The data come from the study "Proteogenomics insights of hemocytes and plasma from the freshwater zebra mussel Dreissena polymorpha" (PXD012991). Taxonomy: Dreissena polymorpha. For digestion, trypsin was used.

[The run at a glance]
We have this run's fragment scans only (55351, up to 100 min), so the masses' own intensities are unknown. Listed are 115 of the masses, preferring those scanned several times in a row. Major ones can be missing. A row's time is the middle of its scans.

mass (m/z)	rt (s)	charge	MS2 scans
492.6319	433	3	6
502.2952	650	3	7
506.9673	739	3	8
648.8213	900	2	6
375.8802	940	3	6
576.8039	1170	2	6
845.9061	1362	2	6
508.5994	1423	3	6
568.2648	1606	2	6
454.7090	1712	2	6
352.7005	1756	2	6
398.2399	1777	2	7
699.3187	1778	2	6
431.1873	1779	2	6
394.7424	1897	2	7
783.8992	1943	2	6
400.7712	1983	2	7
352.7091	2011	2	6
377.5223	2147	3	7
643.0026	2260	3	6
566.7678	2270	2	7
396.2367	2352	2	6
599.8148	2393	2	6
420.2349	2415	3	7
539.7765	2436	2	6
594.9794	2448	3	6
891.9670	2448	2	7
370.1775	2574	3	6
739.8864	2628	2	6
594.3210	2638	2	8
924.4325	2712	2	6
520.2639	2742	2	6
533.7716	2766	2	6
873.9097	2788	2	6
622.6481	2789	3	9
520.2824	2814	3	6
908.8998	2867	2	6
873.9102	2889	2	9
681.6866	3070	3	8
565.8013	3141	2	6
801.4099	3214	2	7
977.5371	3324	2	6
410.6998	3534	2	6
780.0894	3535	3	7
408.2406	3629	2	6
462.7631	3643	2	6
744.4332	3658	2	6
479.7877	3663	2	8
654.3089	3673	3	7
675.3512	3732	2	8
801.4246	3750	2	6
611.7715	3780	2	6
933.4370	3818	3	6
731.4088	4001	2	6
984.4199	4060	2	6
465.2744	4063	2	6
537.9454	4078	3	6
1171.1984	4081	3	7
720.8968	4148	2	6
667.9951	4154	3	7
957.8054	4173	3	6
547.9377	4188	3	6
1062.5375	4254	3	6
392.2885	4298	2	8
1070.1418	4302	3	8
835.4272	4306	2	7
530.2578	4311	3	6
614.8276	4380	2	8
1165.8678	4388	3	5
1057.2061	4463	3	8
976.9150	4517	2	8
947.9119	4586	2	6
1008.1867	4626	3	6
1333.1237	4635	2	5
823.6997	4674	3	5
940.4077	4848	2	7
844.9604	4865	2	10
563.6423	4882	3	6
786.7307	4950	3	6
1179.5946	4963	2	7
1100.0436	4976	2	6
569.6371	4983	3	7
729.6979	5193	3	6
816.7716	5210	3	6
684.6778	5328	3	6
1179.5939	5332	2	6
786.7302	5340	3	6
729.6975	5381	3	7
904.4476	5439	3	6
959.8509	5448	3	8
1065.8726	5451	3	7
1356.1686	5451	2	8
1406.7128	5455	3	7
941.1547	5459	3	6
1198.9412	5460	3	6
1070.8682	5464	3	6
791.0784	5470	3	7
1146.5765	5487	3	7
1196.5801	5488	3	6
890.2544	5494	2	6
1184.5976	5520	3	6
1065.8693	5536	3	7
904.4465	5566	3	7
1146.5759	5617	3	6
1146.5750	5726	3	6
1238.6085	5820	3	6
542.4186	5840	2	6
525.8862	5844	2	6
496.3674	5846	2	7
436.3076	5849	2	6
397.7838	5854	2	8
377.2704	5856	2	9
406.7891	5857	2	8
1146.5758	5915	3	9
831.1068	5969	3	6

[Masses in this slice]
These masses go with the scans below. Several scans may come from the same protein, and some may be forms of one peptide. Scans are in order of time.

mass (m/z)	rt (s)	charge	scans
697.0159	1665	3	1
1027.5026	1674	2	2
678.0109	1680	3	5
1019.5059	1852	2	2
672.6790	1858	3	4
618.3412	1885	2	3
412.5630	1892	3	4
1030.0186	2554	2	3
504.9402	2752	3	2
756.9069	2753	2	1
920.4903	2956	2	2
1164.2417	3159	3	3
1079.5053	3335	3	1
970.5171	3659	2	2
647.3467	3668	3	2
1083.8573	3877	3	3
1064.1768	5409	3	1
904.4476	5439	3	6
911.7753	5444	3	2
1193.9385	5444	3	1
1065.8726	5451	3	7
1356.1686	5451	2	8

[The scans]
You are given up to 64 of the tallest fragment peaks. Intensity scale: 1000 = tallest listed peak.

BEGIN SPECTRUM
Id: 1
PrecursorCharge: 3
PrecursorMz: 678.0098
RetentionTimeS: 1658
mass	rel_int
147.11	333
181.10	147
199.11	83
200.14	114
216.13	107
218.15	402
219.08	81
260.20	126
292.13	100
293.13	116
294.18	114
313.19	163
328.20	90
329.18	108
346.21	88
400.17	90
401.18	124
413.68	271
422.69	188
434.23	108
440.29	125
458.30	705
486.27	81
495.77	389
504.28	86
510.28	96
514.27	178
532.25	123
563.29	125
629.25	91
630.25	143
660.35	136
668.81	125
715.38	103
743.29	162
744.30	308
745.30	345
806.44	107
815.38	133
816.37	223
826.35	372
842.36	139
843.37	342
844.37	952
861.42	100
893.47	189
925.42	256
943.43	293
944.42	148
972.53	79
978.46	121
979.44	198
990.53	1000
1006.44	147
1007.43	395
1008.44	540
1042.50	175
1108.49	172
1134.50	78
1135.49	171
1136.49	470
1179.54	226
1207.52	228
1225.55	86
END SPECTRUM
Annotation: 147.11 y1, 219.08 b2, 292.13 a3, 313.19 PSK internal, 329.18 y3-H2O, 413.68 b8-H2O^2, 422.69 b8^2, 434.23 y4, 495.77 y9^2, 563.29 y5-H2O, 806.44 y7, 816.37 a8, 826.35 b8-H2O, 844.37 b8, 893.47 y8, 925.42 b9-H2O, 943.43 b9, 972.53 y9-H2O, 990.53 y9, 1042.50 b10
Ranked matches:
  M(+15.99)ATHTQGTVVPSKPFSAEK | fairly high, 85%
  M(+15.99)ATHTQGTVVPSKPFSEAK | very low, 5%
Two adjacent residues could be the other way round.
Protein: Annexin (DPMN_098065, A0A9D4R6A9)

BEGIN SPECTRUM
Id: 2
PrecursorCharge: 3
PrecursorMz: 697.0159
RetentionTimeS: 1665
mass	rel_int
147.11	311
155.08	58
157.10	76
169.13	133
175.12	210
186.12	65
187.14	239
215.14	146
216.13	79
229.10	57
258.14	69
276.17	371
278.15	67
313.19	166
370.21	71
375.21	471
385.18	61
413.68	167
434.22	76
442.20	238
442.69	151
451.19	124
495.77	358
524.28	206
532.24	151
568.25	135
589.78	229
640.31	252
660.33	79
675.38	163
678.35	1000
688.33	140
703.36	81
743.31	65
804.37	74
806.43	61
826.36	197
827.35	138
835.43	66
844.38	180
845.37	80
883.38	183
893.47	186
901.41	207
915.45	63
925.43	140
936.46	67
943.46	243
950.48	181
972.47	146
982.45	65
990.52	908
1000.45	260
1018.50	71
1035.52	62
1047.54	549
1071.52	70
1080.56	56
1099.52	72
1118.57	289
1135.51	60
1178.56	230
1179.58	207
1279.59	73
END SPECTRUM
Against scan 1, the neutral mass is about 57.02 Da heavier. Shared peaks include scan 1's y1, y4, y8, y9 and y9^2. Shifted by that mass, divided by the ion's charge: that scan's b8^2 to 451.19, b9 to 1000.45, b10 to 1099.52.
Annotation: 147.11 y1, 155.08 b2-CH4SO, 216.13 SK internal, 258.14 y2-H2O, 313.19 PSK internal, 434.22 y4, 451.19 b8^2, 495.77 y9^2, 532.24 PFSAE internal, 589.78 b11-H2O^2, 660.33 y6-H2O, 678.35 y6, 743.31 b6, 883.38 b8-H2O, 893.47 y8, 936.46 b9-CH4SO, 982.45 b9-H2O, 990.52 y9, 1000.45 b9, 1035.52 b10-CH4SO, 1099.52 b10, 1178.56 b11-H2O
Ranked matches:
  M(+15.99)ATH(+57.02)TQGTVVPSKPFSAEK | medium, 65%
Protein: Annexin (DPMN_098065, A0A9D4R6A9), if the peptide is right

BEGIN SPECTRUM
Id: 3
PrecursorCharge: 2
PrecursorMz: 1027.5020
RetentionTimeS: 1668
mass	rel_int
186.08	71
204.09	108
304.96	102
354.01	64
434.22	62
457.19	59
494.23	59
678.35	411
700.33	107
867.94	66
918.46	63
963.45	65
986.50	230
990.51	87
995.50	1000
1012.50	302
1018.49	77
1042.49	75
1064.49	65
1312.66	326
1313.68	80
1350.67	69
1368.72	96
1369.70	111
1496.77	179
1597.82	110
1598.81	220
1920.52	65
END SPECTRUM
Annotation: 457.19 b4, 494.23 b5-CH4SO, 700.33 y6, 867.94 y16^2, 918.46 y17^2, 995.50 precursor-CH4SO^2, 1012.50 y9, 1018.49 precursor-H2O^2, 1042.49 b10, 1368.72 y13, 1496.77 y14, 1597.82 y15, 1598.81 b15
Ranked matches:
  M(+15.99)ATHTQGTVVPSKPFSAEK, carrying a sodium ion in place of a proton (+21.982 Da) at an undetermined site | low, 40%
Protein: Annexin (DPMN_098065, A0A9D4R6A9), if the peptide is right

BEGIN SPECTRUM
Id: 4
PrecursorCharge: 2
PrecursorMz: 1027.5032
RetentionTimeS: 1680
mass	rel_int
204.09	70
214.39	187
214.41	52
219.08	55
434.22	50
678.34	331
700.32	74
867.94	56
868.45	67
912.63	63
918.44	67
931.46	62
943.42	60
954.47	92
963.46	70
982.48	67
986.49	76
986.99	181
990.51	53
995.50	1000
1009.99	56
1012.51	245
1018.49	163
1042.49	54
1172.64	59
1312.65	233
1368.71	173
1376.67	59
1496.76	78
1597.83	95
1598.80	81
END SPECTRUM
Against scan 1, this peptide measures about 21.98 Da heavier. The peaks in common include scan 1's b2, b9 and b10. Moved by the same mass: scan 1's y9 to 1012.51.
Annotation: 219.08 b2, 700.32 y6, 867.94 y16^2, 868.45 y16^2+i, 943.42 b9, 995.50 precursor-CH4SO^2, 1012.51 y9, 1018.49 precursor-H2O^2, 1042.49 b10, 1368.71 y13, 1496.76 y14, 1597.83 y15, 1598.80 b15
Ranked matches:
  M(+15.99)ATHTQGTVVPSKPFSAEK plus a sodium ion in place of a proton (+21.982 Da), site not determined | fairly high, 90%
Protein: Annexin (DPMN_098065, A0A9D4R6A9)

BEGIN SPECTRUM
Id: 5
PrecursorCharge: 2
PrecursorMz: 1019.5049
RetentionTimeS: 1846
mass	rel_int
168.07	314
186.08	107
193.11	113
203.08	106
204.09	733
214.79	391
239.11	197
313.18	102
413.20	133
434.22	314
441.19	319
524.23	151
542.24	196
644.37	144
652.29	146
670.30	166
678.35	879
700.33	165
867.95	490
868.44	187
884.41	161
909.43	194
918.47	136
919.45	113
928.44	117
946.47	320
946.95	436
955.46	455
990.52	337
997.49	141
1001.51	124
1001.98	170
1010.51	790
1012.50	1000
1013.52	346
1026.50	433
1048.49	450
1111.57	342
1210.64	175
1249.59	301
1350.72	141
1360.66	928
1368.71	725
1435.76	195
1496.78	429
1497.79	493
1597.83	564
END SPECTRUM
Against scan 4, the neutral mass is about 16.00 Da lighter. The peaks in common include that scan's y6, y9, y13, y14, y15 and y16^2. Shifted by that mass: scan 4's b2 to 203.08, b10 to 1026.50.
Annotation: 203.08 b2, 239.11 TH internal, 413.20 a4, 441.19 b4, 524.23 b5-H2O, 542.24 b5, 652.29 b6-H2O, 670.30 b6, 700.33 y6, 867.95 y16^2, 909.43 b9-H2O, 918.47 y17^2, 946.47 b18^2, 1010.51 precursor-H2O^2, 1012.50 y9, 1026.50 b10, 1111.57 y10, 1210.64 y11, 1350.72 y13-H2O, 1368.71 y13, 1435.76 b14, 1496.78 y14, 1497.79 y14+i, 1597.83 y15
Ranked matches:
  MATHTQGTVVPSKPFSAEK with a sodium ion in place of a proton (+21.982 Da); the site is not settled | fairly high, 90%
Protein: Annexin (DPMN_098065, A0A9D4R6A9)

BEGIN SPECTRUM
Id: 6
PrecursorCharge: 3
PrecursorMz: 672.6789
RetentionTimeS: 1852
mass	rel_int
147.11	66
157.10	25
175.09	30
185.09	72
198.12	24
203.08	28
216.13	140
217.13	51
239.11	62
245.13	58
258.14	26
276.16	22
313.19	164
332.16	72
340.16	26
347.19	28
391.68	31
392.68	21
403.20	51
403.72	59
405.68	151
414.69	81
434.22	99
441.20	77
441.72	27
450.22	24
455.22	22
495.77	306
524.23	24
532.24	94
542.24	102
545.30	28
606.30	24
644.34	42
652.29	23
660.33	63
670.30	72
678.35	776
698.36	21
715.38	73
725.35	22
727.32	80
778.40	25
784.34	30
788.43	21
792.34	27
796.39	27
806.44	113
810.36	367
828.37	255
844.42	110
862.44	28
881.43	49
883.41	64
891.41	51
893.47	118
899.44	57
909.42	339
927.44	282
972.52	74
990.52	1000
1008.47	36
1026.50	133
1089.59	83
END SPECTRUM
Relative to scan 1, the neutral mass is about 15.99 Da lighter. The peaks in common include that scan's y1, y4, y7, y8, y9 and y9^2. Moved by the same mass, divided by the ion's charge: scan 1's b2 to 203.08, b8 to 828.37, b8^2 to 414.69, b9 to 927.44, b10 to 1026.50.
Annotation: 147.11 y1, 157.10 PS-CO internal, 175.09 a2, 185.09 PS internal, 198.12 SK-H2O internal, 203.08 b2, 216.13 SK internal, 217.13 PF-CO internal, 239.11 TH internal, 245.13 PF internal, 258.14 y2-H2O, 276.16 y2, 313.19 PSK internal, 332.16 PFS internal, 340.16 THT internal, 347.19 y3, 403.20 PFSA internal, 403.72 y7^2, 405.68 b8-H2O^2, 414.69 b8^2, 434.22 y4, 455.22 b9-H2O^2, 495.77 y9^2, 524.23 b5-H2O, 532.24 PFSAE internal, 542.24 b5, 545.30 y10^2, 644.34 PSKPFS internal, 652.29 b6-H2O, 660.33 y6-H2O, 670.30 b6, 678.35 y6, 727.32 b7, 788.43 y15^2, 806.44 y7, 810.36 b8-H2O, 828.37 b8, 862.44 b17-NH3^2, 893.47 y8, 899.44 a9, 909.42 b9-H2O, 927.44 b9, 972.52 y9-H2O, 990.52 y9, 1026.50 b10, 1089.59 y10
Ranked matches:
  MATHTQGTVVPSKPFSAEK | high, 99%
Protein: Annexin (DPMN_098065, A0A9D4R6A9)

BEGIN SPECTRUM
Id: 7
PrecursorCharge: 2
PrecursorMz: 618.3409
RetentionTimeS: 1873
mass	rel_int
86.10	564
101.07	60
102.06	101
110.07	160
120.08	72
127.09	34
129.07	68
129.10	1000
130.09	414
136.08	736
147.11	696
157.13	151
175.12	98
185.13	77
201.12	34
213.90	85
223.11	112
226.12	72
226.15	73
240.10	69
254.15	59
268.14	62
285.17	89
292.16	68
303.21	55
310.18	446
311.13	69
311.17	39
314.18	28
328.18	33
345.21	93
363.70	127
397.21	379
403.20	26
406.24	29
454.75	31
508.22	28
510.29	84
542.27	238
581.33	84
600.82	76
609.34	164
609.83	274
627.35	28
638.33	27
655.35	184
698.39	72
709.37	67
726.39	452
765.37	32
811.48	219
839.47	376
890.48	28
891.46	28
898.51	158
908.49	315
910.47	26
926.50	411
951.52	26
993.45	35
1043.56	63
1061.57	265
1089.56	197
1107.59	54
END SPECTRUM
Annotation: 86.10 imm L/I, 101.07 a1, 102.06 imm E, 129.10 y1-H2O, 130.09 y1-NH3, 136.08 imm Y, 147.11 y1, 157.13 IA-CO internal, 185.13 IA internal, 201.12 LS internal, 268.14 b2-NH3, 285.17 b2, 292.16 y2-H2O, 310.18 y2, 328.18 b5^2, 363.70 b6^2, 397.21 y3, 454.75 b8-H2O^2, 510.29 y4, 542.27 b4, 581.33 y5, 609.34 precursor-H2O^2, 609.83 precursor-NH3^2, 627.35 a5, 638.33 b5-NH3, 655.35 b5, 698.39 a6, 709.37 b6-NH3, 726.39 b6, 811.48 a7, 839.47 b7, 898.51 a8, 908.49 b8-H2O, 926.50 b8, 951.52 y8, 1061.57 a9, 1089.56 b9
Ranked matches:
  QRQEIALSYK | high, 99%
Protein: Annexin (DPMN_098065, A0A9D4R6A9)

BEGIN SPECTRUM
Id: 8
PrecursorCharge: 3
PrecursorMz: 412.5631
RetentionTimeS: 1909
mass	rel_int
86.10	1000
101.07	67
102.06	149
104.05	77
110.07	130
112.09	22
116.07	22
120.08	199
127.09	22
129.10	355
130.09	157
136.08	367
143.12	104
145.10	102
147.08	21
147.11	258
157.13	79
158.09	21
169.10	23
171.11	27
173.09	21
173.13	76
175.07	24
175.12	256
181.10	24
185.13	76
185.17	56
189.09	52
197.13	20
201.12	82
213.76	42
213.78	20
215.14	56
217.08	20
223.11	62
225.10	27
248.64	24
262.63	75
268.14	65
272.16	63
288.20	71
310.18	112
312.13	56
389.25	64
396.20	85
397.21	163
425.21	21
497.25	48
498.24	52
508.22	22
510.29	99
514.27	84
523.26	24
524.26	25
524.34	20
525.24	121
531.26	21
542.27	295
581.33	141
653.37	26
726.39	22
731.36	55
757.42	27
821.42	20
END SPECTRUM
The same neutral mass as scan 7, at another charge. Shared peaks include that scan's b4, b6, y1, y2, y3, y4 and y5.
Annotation: 86.10 imm L/I, 101.07 a1, 102.06 imm E, 112.09 imm R-NH3, 129.10 y1-H2O, 130.09 y1-NH3, 136.08 imm Y, 147.08 y2-NH3^2, 147.11 y1, 157.13 IA-CO internal, 173.13 LS-CO internal, 185.13 IA internal, 201.12 LS internal, 262.63 b4-H2O^2, 268.14 b2-NH3, 310.18 y2, 396.20 b3-NH3, 397.21 y3, 510.29 y4, 514.27 a4, 524.26 b4-H2O, 525.24 b4-NH3, 542.27 b4, 581.33 y5, 726.39 b6
Ranked matches:
  QRQEIALSYK | high, 99%
Protein: Annexin (DPMN_098065, A0A9D4R6A9)

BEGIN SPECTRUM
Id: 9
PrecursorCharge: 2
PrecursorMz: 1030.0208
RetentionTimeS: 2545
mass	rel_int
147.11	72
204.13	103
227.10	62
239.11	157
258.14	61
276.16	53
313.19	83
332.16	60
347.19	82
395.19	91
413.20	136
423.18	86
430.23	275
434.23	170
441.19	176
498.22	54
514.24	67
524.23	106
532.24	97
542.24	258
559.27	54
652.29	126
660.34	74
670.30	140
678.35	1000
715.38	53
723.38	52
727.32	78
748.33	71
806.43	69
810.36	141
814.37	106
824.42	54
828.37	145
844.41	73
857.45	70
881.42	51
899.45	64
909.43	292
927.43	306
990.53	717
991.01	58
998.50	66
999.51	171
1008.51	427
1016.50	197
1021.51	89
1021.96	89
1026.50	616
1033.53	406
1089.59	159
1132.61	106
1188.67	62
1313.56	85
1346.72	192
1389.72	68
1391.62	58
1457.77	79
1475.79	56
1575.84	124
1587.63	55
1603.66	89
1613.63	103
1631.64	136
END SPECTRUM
Against scan 6, the neutral mass is about 43.01 Da heavier. The peaks in common include that scan's b8, b9, b10, y1, y2, y3, y4 and y6. Shifted by that mass: that scan's y9 to 1033.53.
Annotation: 147.11 y1, 239.11 TH internal, 258.14 y2-H2O, 276.16 y2, 332.16 PFS internal, 347.19 y3, 413.20 a4, 423.18 b4-H2O, 434.23 y4, 441.19 b4, 514.24 a5, 524.23 b5-H2O, 532.24 PFSAE internal, 542.24 b5, 652.29 b6-H2O, 660.34 y6-H2O, 670.30 b6, 678.35 y6, 727.32 b7, 810.36 b8-H2O, 828.37 b8, 909.43 b9-H2O, 927.43 b9, 1016.50 y9-NH3, 1021.51 precursor-NH3^2, 1026.50 b10, 1033.53 y9, 1389.72 y13
Ranked matches:
  MATHTQGTVVPSK(+43.01)PFSAEK | fairly high, 90%
Protein: Annexin (DPMN_098065, A0A9D4R6A9)

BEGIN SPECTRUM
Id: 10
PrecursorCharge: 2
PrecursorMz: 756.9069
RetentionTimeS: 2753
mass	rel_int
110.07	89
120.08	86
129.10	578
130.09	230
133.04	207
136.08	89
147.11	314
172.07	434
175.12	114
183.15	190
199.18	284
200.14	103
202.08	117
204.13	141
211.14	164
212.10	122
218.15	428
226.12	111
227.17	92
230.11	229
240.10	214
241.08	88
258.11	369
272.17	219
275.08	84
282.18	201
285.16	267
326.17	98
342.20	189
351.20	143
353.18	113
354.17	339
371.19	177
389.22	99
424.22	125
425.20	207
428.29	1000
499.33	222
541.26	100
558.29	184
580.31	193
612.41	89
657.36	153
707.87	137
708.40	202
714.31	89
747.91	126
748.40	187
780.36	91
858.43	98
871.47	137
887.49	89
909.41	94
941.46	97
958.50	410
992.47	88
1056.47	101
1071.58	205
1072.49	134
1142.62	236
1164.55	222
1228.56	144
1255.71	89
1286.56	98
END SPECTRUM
Annotation: 120.08 imm F, 129.10 y1-H2O, 130.09 y1-NH3, 136.08 imm Y, 147.11 y1, 204.13 y2, 230.11 a2, 240.10 b2-H2O, 241.08 b2-NH3, 258.11 b2, 351.20 y3, 353.18 b3-H2O, 354.17 b3-NH3, 371.19 b3, 424.22 b4-H2O, 425.20 b4-NH3, 580.31 y5, 747.91 precursor-H2O^2, 748.40 precursor-H2O^2+i, 871.47 y7, 958.50 y8, 1071.58 y9, 1142.62 y10, 1255.71 y11
Ranked matches:
  QEIALSYKTQFGK | high, 99%
Protein: Annexin (DPMN_098065, A0A9D4R6A9)
Further peaks fit a co-eluting peptide: KTDNVVSNASC(+57.02)TTNC(+57.02)LAPLAK (3+), giving 218.15 y2, 428.29 y4, 499.33 y5, 558.29 b5, 612.41 y6, 657.36 b6, 858.43 b8

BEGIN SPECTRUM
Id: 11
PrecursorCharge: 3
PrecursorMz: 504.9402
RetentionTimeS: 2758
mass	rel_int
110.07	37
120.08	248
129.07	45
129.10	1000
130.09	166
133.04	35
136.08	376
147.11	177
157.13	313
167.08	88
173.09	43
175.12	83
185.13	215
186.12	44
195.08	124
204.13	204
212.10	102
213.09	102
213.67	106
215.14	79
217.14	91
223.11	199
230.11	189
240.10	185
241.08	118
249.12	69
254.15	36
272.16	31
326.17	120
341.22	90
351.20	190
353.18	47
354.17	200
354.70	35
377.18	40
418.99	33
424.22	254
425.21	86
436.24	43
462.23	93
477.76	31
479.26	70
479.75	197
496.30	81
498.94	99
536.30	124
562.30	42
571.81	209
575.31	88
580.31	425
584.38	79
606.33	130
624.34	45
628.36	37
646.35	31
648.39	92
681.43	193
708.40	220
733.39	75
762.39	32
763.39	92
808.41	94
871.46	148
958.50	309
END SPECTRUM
Same neutral mass as scan 10, in a different charge state and at about the same time. Shared peaks include scan 10's y1, y2, y3, y5, y7 and y8.
Annotation: 120.08 imm F, 129.10 y1-H2O, 130.09 y1-NH3, 136.08 imm Y, 147.11 y1, 157.13 IA-CO internal, 185.13 IA internal, 186.12 y2-H2O, 204.13 y2, 230.11 a2, 240.10 b2-H2O, 241.08 b2-NH3, 254.15 ALS-H2O internal, 272.16 ALS internal, 351.20 y3, 353.18 b3-H2O, 354.17 b3-NH3, 354.70 y6^2, 377.18 TQF internal, 424.22 b4-H2O, 436.24 y7^2, 462.23 y4-NH3, 479.26 y4, 479.75 y8^2, 498.94 precursor-H2O^3, 536.30 y9^2, 562.30 y5-H2O, 571.81 y10^2, 580.31 y5, 624.34 b6-H2O, 628.36 y11^2, 708.40 y6, 871.46 y7, 958.50 y8
Ranked matches:
  QEIALSYKTQFGK | high, 99%
Protein: Annexin (DPMN_098065, A0A9D4R6A9)

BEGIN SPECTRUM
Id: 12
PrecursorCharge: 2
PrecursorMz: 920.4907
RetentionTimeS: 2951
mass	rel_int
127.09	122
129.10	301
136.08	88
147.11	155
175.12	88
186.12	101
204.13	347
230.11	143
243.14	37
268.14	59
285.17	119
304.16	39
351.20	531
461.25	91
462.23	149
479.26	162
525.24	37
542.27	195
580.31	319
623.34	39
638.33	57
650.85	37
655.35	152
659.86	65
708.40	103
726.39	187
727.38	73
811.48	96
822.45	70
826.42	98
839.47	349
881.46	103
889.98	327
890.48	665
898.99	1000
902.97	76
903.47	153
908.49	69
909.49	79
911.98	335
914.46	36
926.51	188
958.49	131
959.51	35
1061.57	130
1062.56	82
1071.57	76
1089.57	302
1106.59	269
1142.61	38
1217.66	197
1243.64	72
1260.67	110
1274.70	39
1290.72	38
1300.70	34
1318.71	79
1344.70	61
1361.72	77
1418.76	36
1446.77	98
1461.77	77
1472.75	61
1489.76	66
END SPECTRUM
Compared with scan 10, the neutral mass is about 327.17 Da heavier. Shared peaks include scan 10's y1, y2, y3 and y5.
Annotation: 129.10 y1-H2O, 136.08 imm Y, 147.11 y1, 186.12 y2-H2O, 204.13 y2, 230.11 TQ internal, 268.14 b2-NH3, 285.17 b2, 351.20 y3, 461.25 y4-H2O, 462.23 y4-NH3, 479.26 y4, 525.24 b4-NH3, 542.27 b4, 580.31 y5, 638.33 b5-NH3, 655.35 b5, 726.39 b6, 811.48 a7, 822.45 b7-NH3, 839.47 b7, 908.49 b8-H2O, 909.49 b8-H2O+i, 911.98 precursor-NH3^2, 926.51 b8, 1061.57 a9, 1071.57 b9-H2O, 1089.57 b9, 1243.64 b10-NH3, 1260.67 b10, 1361.72 b11, 1461.77 a12, 1472.75 b12-NH3, 1489.76 b12
Ranked matches:
  QRQEIALSYK(+43.01)TQFGK | fairly high, 90%
Protein: Annexin (DPMN_098065, A0A9D4R6A9)

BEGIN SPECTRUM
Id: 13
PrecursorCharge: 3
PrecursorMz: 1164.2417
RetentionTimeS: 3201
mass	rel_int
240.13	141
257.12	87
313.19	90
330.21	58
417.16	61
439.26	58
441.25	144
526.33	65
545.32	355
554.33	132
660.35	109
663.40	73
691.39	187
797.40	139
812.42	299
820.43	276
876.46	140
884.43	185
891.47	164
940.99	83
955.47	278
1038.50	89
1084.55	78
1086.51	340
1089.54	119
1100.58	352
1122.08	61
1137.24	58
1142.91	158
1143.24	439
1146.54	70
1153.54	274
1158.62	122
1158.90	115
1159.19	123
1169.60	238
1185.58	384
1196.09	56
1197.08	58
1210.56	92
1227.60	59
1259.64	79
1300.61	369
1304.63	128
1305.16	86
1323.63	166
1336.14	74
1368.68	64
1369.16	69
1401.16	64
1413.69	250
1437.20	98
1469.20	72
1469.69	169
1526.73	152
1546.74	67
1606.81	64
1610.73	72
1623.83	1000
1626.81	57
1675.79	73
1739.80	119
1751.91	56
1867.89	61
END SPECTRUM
Annotation: 257.12 QQ internal, 313.19 b3, 417.16 GTEE internal, 439.26 PIID internal, 441.25 b4, 526.33 a5, 545.32 y4, 554.33 b5, 660.35 y5, 663.40 a6, 691.39 b6, 797.40 y6, 812.42 y14^2, 820.43 b7, 876.46 y15^2, 884.43 y7, 891.47 b8, 940.99 y16^2, 955.47 y8, 1038.50 b9, 1084.55 y19^2, 1086.51 y9, 1089.54 b10-CH4SO, 1142.91 precursor-CH4SO^3, 1143.24 precursor-CH4SO^3+i, 1153.54 b10, 1169.60 y21^2, 1185.58 y10, 1210.56 b11, 1259.64 b23-H2O^2, 1300.61 y11, 1323.63 b12, 1336.14 y24^2, 1413.69 y12, 1437.20 y26-CH4SO^2, 1469.20 y26^2, 1469.69 y26^2+i, 1546.74 b15-CH4SO, 1606.81 y14-NH3, 1610.73 b15, 1623.83 y14, 1675.79 b16-CH4SO, 1739.80 b16, 1751.91 y15, 1867.89 b17
Ranked matches:
  LAQQLHEAM(+15.99)DGLGTEEKPIIDVMASHDNKQR | high, 99%
Protein: Annexin (DPMN_098065, A0A9D4R6A9)

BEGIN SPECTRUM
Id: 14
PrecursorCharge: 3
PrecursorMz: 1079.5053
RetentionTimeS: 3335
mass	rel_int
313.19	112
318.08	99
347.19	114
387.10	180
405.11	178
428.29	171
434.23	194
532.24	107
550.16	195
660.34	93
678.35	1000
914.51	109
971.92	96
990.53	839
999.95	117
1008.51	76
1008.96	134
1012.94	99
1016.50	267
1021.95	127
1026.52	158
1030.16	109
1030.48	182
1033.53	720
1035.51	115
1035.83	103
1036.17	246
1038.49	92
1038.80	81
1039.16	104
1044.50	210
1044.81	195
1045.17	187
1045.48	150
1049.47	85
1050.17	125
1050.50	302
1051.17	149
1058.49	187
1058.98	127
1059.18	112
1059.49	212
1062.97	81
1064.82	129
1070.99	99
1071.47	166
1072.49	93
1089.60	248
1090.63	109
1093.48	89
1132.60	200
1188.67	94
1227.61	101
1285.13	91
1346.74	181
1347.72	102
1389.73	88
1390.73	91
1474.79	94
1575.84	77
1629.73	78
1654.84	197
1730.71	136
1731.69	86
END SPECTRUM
Compared with scan 6, this peptide measures about 1220.48 Da heavier. Recurring here: scan 6's y3, y4, y6, y9 and y10.
Annotation: 313.19 PSK internal, 347.19 y3, 434.23 y4, 532.24 PFSAE internal, 660.34 y6-H2O, 678.35 y6, 990.53 y9, 1089.60 y10, 1188.67 y11, 1346.74 y13, 1474.79 y14, 1575.84 y15
Ranked matches:
  (+42.01)-MC(+57.02)DSYKEHKMATHTQGTVVPSKPFSAEK | fairly high, 90%
Protein: Annexin (DPMN_098065, A0A9D4R6A9)

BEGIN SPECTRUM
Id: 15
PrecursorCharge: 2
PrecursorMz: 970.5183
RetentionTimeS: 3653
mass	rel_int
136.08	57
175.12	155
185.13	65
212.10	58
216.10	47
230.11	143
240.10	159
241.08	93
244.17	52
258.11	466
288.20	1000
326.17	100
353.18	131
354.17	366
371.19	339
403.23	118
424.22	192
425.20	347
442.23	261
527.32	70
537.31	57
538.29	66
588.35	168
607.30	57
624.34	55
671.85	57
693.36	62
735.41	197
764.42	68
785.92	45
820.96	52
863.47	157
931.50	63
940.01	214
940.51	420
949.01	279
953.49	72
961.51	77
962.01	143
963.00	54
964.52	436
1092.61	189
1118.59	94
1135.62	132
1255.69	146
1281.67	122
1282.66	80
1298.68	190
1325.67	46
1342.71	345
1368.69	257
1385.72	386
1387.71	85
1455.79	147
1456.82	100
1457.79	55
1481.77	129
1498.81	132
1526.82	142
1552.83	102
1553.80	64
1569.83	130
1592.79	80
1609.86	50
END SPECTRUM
Compared with scan 10, the neutral mass is about 427.22 Da heavier. Shared peaks include that scan's b2 and b3. Shifted by that mass: that scan's y7 to 1298.68 (y10 here), y8 to 1385.72 (y11 here), y9 to 1498.81 (y12 here), y10 to 1569.83 (y13 here).
Annotation: 136.08 imm Y, 175.12 y1, 185.13 IA internal, 230.11 a2, 240.10 b2-H2O, 241.08 b2-NH3, 258.11 b2, 288.20 y2, 353.18 b3-H2O, 354.17 b3-NH3, 371.19 b3, 403.23 y3, 424.22 b4-H2O, 425.20 b4-NH3, 442.23 b4, 537.31 b5-H2O, 538.29 b5-NH3, 588.35 y5, 624.34 b6-H2O, 693.36 y11^2, 735.41 y6, 863.47 y7, 961.51 precursor-H2O^2, 962.01 precursor-NH3^2, 964.52 y8, 1118.59 y9-NH3, 1135.62 y9, 1298.68 y10, 1368.69 y11-NH3, 1385.72 y11, 1481.77 y12-NH3, 1498.81 y12, 1569.83 y13
Ranked matches:
  QEIALSYK(+43.01)TQFGKDLR | fairly high, 90%
Protein: Annexin (DPMN_098065, A0A9D4R6A9)

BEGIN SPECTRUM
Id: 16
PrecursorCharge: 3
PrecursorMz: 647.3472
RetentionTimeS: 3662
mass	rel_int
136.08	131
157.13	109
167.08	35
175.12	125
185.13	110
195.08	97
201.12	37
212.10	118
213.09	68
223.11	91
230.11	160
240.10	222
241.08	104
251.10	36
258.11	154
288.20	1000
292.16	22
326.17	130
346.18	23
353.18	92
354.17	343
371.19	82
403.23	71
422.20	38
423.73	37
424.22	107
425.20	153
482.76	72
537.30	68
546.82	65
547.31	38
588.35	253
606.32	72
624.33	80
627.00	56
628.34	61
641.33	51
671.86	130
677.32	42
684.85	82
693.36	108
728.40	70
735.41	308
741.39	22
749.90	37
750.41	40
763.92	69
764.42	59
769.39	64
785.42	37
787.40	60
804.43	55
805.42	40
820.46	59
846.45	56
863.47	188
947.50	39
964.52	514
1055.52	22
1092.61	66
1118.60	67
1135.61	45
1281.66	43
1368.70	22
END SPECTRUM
The same neutral mass as scan 15, at another charge and at about the same time. Shared peaks include scan 15's y2, y3, y5, y6, y7, y8, y9 and y11^2.
Annotation: 136.08 imm Y, 157.13 IA-CO internal, 175.12 y1, 185.13 IA internal, 201.12 LS internal, 223.11 SY-CO internal, 230.11 a2, 240.10 b2-H2O, 241.08 b2-NH3, 251.10 SY internal, 258.11 b2, 288.20 y2, 353.18 b3-H2O, 354.17 b3-NH3, 371.19 b3, 403.23 y3, 422.20 SYK(+43.01) internal, 423.73 y7-NH3^2, 424.22 b4-H2O, 425.20 b4-NH3, 482.76 y8^2, 537.30 b5-H2O, 588.35 y5, 624.33 b6-H2O, 684.85 y11-NH3^2, 693.36 y11^2, 735.41 y6, 741.39 y12-NH3^2, 749.90 y12^2, 750.41 y12^2+i, 785.42 y13^2, 787.40 b7-H2O, 805.42 b7, 846.45 y7-NH3, 863.47 y7, 947.50 y8-NH3, 964.52 y8, 1118.60 y9-NH3, 1135.61 y9, 1281.66 y10-NH3, 1368.70 y11-NH3
Ranked matches:
  QEIALSYK(+43.01)TQFGKDLR | medium, 80%
Protein: Annexin (DPMN_098065, A0A9D4R6A9), if the peptide is right

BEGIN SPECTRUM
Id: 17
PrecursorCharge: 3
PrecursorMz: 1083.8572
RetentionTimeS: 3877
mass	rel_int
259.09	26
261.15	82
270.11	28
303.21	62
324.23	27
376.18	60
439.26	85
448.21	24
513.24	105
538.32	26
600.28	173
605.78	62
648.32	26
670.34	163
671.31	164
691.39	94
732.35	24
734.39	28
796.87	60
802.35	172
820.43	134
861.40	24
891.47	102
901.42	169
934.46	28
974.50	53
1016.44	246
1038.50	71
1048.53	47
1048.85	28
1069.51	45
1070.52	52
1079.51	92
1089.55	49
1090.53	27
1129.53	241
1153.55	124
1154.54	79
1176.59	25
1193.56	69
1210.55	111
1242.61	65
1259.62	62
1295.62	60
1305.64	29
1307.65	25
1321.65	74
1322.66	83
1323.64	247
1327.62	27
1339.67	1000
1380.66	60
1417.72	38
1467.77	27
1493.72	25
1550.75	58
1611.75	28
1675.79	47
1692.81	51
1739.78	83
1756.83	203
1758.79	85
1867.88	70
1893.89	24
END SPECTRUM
Annotation: nothing assigned
Ranked matches: none found

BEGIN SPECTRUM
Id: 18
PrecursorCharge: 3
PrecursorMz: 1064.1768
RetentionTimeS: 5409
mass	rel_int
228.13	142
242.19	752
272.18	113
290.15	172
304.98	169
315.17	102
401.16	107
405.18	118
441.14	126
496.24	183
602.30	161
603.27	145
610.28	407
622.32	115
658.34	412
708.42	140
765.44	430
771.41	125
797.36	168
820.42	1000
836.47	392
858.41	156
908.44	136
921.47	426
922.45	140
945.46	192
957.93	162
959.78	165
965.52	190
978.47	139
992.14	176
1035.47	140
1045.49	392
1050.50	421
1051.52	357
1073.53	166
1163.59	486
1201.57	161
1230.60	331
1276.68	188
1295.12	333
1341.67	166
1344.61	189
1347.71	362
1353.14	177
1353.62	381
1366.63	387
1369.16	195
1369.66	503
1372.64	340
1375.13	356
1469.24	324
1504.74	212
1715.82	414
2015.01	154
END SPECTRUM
Annotation: 315.17 y3-H2O, 496.24 y4, 602.30 b5, 603.27 PINYD internal, 610.28 y5, 820.42 y7, 921.47 y8, 957.93 b17^2, 1050.50 y9, 1163.59 y10, 1230.60 y22^2, 1276.68 y11, 1295.12 y23^2, 1347.71 y12, 1366.63 y24-NH3^2, 1375.13 y24^2
Ranked matches:
  AELKC(+57.02)ETSGNFENLLVALLETPINYDAK and a calcium ion in place of two protons (+37.947 Da), position not fixed by the fragments | low, 40%
Protein: Annexin (DPMN_098065, A0A9D4R6A9), if the peptide is right

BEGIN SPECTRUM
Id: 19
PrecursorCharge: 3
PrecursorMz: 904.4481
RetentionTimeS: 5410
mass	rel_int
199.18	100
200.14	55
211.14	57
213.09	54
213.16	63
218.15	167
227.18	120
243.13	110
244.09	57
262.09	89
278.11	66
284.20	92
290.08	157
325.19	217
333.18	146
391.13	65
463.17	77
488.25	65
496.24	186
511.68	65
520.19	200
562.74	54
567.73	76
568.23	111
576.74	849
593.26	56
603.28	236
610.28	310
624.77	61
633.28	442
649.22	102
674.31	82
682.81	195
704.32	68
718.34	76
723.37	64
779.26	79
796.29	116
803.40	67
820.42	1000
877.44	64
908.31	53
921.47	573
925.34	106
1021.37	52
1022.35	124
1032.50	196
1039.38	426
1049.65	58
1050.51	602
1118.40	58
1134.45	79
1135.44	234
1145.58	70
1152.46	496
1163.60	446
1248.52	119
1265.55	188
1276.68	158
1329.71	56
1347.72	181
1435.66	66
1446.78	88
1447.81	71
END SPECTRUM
Annotation: 199.18 LL-CO internal, 200.14 y2-H2O, 211.14 PI internal, 213.16 LV internal, 218.15 y2, 227.18 LL internal, 243.13 LE internal, 244.09 EN internal, 262.09 a2, 278.11 NY internal, 284.20 LVA internal, 290.08 b2, 325.19 PIN internal, 333.18 y3, 391.13 b3, 488.25 PINY internal, 496.24 y4, 593.26 y5-NH3, 603.28 PINYD internal, 610.28 y5, 649.22 b6, 723.37 y6, 779.26 b7-NH3, 796.29 b7, 803.40 y7-NH3, 820.42 y7, 908.31 b8-NH3, 921.47 y8, 925.34 b8, 1021.37 b9-H2O, 1022.35 b9-NH3, 1032.50 y9-H2O, 1039.38 b9, 1050.51 y9, 1134.45 b10-H2O, 1135.44 b10-NH3, 1145.58 y10-H2O, 1152.46 b10, 1163.60 y10, 1248.52 b11-NH3, 1265.55 b11, 1276.68 y11, 1329.71 y12-H2O, 1347.72 y12, 1435.66 b13, 1446.78 y13
Ranked matches:
  C(+57.02)ETSGNFENLLVALLETPINYDAK | high, 99%
Protein: Annexin (DPMN_098065, A0A9D4R6A9)

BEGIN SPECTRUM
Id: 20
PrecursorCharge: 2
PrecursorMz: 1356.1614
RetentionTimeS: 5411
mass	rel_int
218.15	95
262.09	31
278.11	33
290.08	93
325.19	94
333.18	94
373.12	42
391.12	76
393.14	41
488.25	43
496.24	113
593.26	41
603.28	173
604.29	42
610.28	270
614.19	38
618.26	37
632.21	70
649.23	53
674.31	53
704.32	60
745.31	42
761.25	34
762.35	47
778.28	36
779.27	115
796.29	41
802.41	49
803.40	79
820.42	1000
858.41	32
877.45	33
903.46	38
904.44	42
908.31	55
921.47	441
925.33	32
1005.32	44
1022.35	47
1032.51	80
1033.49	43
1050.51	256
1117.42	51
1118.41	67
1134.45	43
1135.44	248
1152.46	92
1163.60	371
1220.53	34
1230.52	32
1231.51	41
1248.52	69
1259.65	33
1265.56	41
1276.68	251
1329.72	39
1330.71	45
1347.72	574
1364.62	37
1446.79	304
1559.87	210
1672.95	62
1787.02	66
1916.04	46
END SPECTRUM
The same neutral mass as scan 19, in a different charge state and at about the same time. Recurring here: scan 19's y5, y7, y8, y9, y10, y11, y12 and y13.
Annotation: 218.15 y2, 262.09 a2, 278.11 NY internal, 290.08 b2, 325.19 PIN internal, 333.18 y3, 373.12 b3-H2O, 393.14 NYD internal, 488.25 PINY internal, 496.24 y4, 593.26 y5-NH3, 603.28 PINYD internal, 610.28 y5, 632.21 b6-NH3, 649.23 b6, 674.31 PINYDA internal, 779.27 b7-NH3, 796.29 b7, 802.41 y7-H2O, 803.40 y7-NH3, 820.42 y7, 903.46 y8-H2O, 904.44 y8-NH3, 908.31 b8-NH3, 921.47 y8, 925.33 b8, 1022.35 b9-NH3, 1032.51 y9-H2O, 1033.49 y9-NH3, 1050.51 y9, 1134.45 b10-H2O, 1135.44 b10-NH3, 1152.46 b10, 1163.60 y10, 1248.52 b11-NH3, 1259.65 y11-NH3, 1265.56 b11, 1276.68 y11, 1329.72 y12-H2O, 1347.72 y12, 1364.62 b12, 1446.79 y13, 1559.87 y14, 1672.95 y15, 1916.04 y17
Ranked matches:
  C(+57.02)ETSGNFENLLVALLETPINYDAK | high, 99%
Protein: Annexin (DPMN_098065, A0A9D4R6A9)

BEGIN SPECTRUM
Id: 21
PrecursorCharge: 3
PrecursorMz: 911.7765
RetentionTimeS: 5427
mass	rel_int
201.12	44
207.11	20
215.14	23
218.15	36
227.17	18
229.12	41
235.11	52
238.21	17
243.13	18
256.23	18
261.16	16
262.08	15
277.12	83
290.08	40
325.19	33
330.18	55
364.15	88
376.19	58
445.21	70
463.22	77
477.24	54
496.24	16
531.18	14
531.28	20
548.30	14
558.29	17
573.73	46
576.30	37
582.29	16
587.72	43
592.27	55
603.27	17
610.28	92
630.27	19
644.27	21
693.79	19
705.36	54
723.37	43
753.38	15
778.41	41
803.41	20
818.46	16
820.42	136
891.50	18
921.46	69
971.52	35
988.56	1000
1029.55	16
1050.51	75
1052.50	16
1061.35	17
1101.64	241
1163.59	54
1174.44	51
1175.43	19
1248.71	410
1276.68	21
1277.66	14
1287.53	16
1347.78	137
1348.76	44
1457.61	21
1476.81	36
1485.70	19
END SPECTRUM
Relative to scan 19, this peptide measures about 21.99 Da heavier. Recurring here: that scan's y4, y5, y6, y7, y8, y9, y10 and y11. Moved by the same mass: that scan's b9 to 1061.35, b10 to 1174.44, b11 to 1287.53.
Annotation: 201.12 y2-NH3, 218.15 y2, 262.08 a2, 290.08 b2, 325.19 PIN internal, 496.24 y4, 582.29 y10^2, 592.27 y5-H2O, 603.27 PINYD internal, 610.28 y5, 705.36 y6-H2O, 723.37 y6, 820.42 y7, 921.46 y8, 1050.51 y9, 1061.35 b9, 1163.59 y10, 1174.44 b10, 1276.68 y11, 1287.53 b11
Ranked matches:
  C(+57.02)ETSGNFENLLVALLETPINYDAK plus a sodium ion in place of a proton (+21.982 Da), site not determined | fairly high, 90%
Protein: Annexin (DPMN_098065, A0A9D4R6A9)

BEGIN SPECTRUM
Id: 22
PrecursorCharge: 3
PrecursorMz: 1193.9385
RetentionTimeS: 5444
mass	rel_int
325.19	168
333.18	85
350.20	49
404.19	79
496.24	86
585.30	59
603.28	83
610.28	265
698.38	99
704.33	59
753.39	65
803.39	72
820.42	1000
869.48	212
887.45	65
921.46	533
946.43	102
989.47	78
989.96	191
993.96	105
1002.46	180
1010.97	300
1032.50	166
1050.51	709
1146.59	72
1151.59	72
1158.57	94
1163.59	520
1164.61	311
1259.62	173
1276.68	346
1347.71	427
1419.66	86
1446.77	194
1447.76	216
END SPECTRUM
Against scan 19, this peptide measures about 868.47 Da heavier. The peaks in common include that scan's y5, y7, y8, y9, y10, y11, y12 and y13. Moved by the same mass: scan 19's b2 to 1158.57 (b9 here), b3 to 1259.62 (b10 here).
Annotation: 325.19 PIN internal, 333.18 y3, 496.24 y4, 585.30 b5, 603.28 PINYD internal, 610.28 y5, 698.38 b6, 803.39 y7-NH3, 820.42 y7, 869.48 b7, 921.46 y8, 1002.46 b17-NH3^2, 1010.97 b17^2, 1032.50 y9-H2O, 1050.51 y9, 1158.57 b9, 1163.59 y10, 1259.62 b10, 1276.68 y11, 1347.71 y12, 1446.77 y13, 1447.76 y13+i
Ranked matches:
  DLRAELK(+43.01)C(+57.02)ETSGNFENLLVALLETPINYDAK | fairly high, 90%
Protein: Annexin (DPMN_098065, A0A9D4R6A9)

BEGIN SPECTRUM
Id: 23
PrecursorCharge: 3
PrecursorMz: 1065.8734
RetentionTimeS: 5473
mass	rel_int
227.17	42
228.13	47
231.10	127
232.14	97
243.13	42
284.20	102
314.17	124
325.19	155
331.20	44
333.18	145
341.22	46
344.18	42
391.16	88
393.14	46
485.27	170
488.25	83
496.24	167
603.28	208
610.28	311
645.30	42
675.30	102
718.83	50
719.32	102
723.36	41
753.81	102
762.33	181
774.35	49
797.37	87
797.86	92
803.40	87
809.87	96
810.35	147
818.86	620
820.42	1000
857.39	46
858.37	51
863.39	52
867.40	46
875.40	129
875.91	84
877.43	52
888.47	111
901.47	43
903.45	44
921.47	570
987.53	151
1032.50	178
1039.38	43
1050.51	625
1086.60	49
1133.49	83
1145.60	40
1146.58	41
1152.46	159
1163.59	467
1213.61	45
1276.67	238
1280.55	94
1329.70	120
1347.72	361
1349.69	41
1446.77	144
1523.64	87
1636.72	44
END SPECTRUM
Compared with scan 22, this peptide measures about 384.20 Da lighter. Recurring here: that scan's y5, y7, y8, y9, y10, y11, y12 and y13. Moved by the same mass, divided by the ion's charge: scan 22's b7 to 485.27 (b4 here), b17^2 to 818.86 (b14^2 here).
Annotation: 227.17 LL internal, 228.13 NL internal, 231.10 ET internal, 243.13 EL internal, 284.20 LVA internal, 314.17 b3, 325.19 PIN internal, 333.18 y3, 341.22 NLL internal, 344.18 LET internal, 391.16 NFE internal, 393.14 NYD internal, 485.27 b4, 488.25 PINY internal, 496.24 y4, 603.28 PINYD internal, 610.28 y5, 645.30 b5, 723.36 y6, 753.81 b13-NH3^2, 762.33 b13^2, 774.35 b6, 803.40 y7-NH3, 809.87 b14-H2O^2, 810.35 b14-NH3^2, 818.86 b14^2, 820.42 y7, 857.39 b7-H2O, 858.37 b7-NH3, 875.40 b7, 903.45 y8-H2O, 921.47 y8, 1032.50 y9-H2O, 1050.51 y9, 1133.49 b10, 1145.60 y10-H2O, 1163.59 y10, 1276.67 y11, 1280.55 b11, 1329.70 y12-H2O, 1347.72 y12, 1446.77 y13, 1523.64 b13, 1636.72 b14
Ranked matches:
  AELK(+43.01)C(+57.02)ETSGNFENLLVALLETPINYDAK | fairly high, 90%
Protein: Annexin (DPMN_098065, A0A9D4R6A9)

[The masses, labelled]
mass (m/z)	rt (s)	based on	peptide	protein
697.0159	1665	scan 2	M(+15.99)ATH(+57.02)TQGTVVPSKPFSAEK (uncertain)	Annexin (A0A9D4R6A9), if the peptide is right
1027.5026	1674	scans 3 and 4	M(+15.99)ATHTQGTVVPSKPFSAEK with a sodium ion in place of a proton (+21.982 Da) (unlocalised)	Annexin (A0A9D4R6A9)
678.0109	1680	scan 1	M(+15.99)ATHTQGTVVPSKPFSAEK	Annexin (A0A9D4R6A9)
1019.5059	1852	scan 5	MATHTQGTVVPSKPFSAEK with a sodium ion in place of a proton (+21.982 Da); the site is not settled	Annexin (A0A9D4R6A9)
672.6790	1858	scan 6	MATHTQGTVVPSKPFSAEK	Annexin (A0A9D4R6A9)
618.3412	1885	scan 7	QRQEIALSYK	Annexin (A0A9D4R6A9)
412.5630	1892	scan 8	QRQEIALSYK	Annexin (A0A9D4R6A9)
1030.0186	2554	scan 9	MATHTQGTVVPSK(+43.01)PFSAEK	Annexin (A0A9D4R6A9)
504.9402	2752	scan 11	QEIALSYKTQFGK	Annexin (A0A9D4R6A9)
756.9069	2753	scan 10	QEIALSYKTQFGK	Annexin (A0A9D4R6A9)
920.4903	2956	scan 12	QRQEIALSYK(+43.01)TQFGK	Annexin (A0A9D4R6A9)
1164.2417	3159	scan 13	LAQQLHEAM(+15.99)DGLGTEEKPIIDVMASHDNKQR	Annexin (A0A9D4R6A9)
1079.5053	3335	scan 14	(+42.01)-MC(+57.02)DSYKEHKMATHTQGTVVPSKPFSAEK	Annexin (A0A9D4R6A9)
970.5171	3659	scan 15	QEIALSYK(+43.01)TQFGKDLR	Annexin (A0A9D4R6A9)
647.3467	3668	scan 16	QEIALSYK(+43.01)TQFGKDLR (uncertain)	Annexin (A0A9D4R6A9), if the peptide is right
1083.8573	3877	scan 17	no label	-
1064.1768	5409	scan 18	AELKC(+57.02)ETSGNFENLLVALLETPINYDAK with a calcium ion in place of two protons (+37.947 Da) (unlocalised) (only a guess)	Annexin (A0A9D4R6A9), if the peptide is right
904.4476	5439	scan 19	C(+57.02)ETSGNFENLLVALLETPINYDAK	Annexin (A0A9D4R6A9)
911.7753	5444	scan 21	C(+57.02)ETSGNFENLLVALLETPINYDAK plus a sodium ion in place of a proton (+21.982 Da), site not determined	Annexin (A0A9D4R6A9)
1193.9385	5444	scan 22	DLRAELK(+43.01)C(+57.02)ETSGNFENLLVALLETPINYDAK	Annexin (A0A9D4R6A9)
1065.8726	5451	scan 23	AELK(+43.01)C(+57.02)ETSGNFENLLVALLETPINYDAK	Annexin (A0A9D4R6A9)
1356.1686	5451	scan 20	C(+57.02)ETSGNFENLLVALLETPINYDAK	Annexin (A0A9D4R6A9)

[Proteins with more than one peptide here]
- Scans 1, 4, 5, 6, 7, 8, 9, 10, 11, 12, 13, 14, 15, 19, 20, 21, 22 and 23: 10 peptides of Annexin (DPMN_098065, A0A9D4R6A9). These scans cover residues 1-103 of its 328 residues. Scans 2, 3, 16 and 18 may belong here too.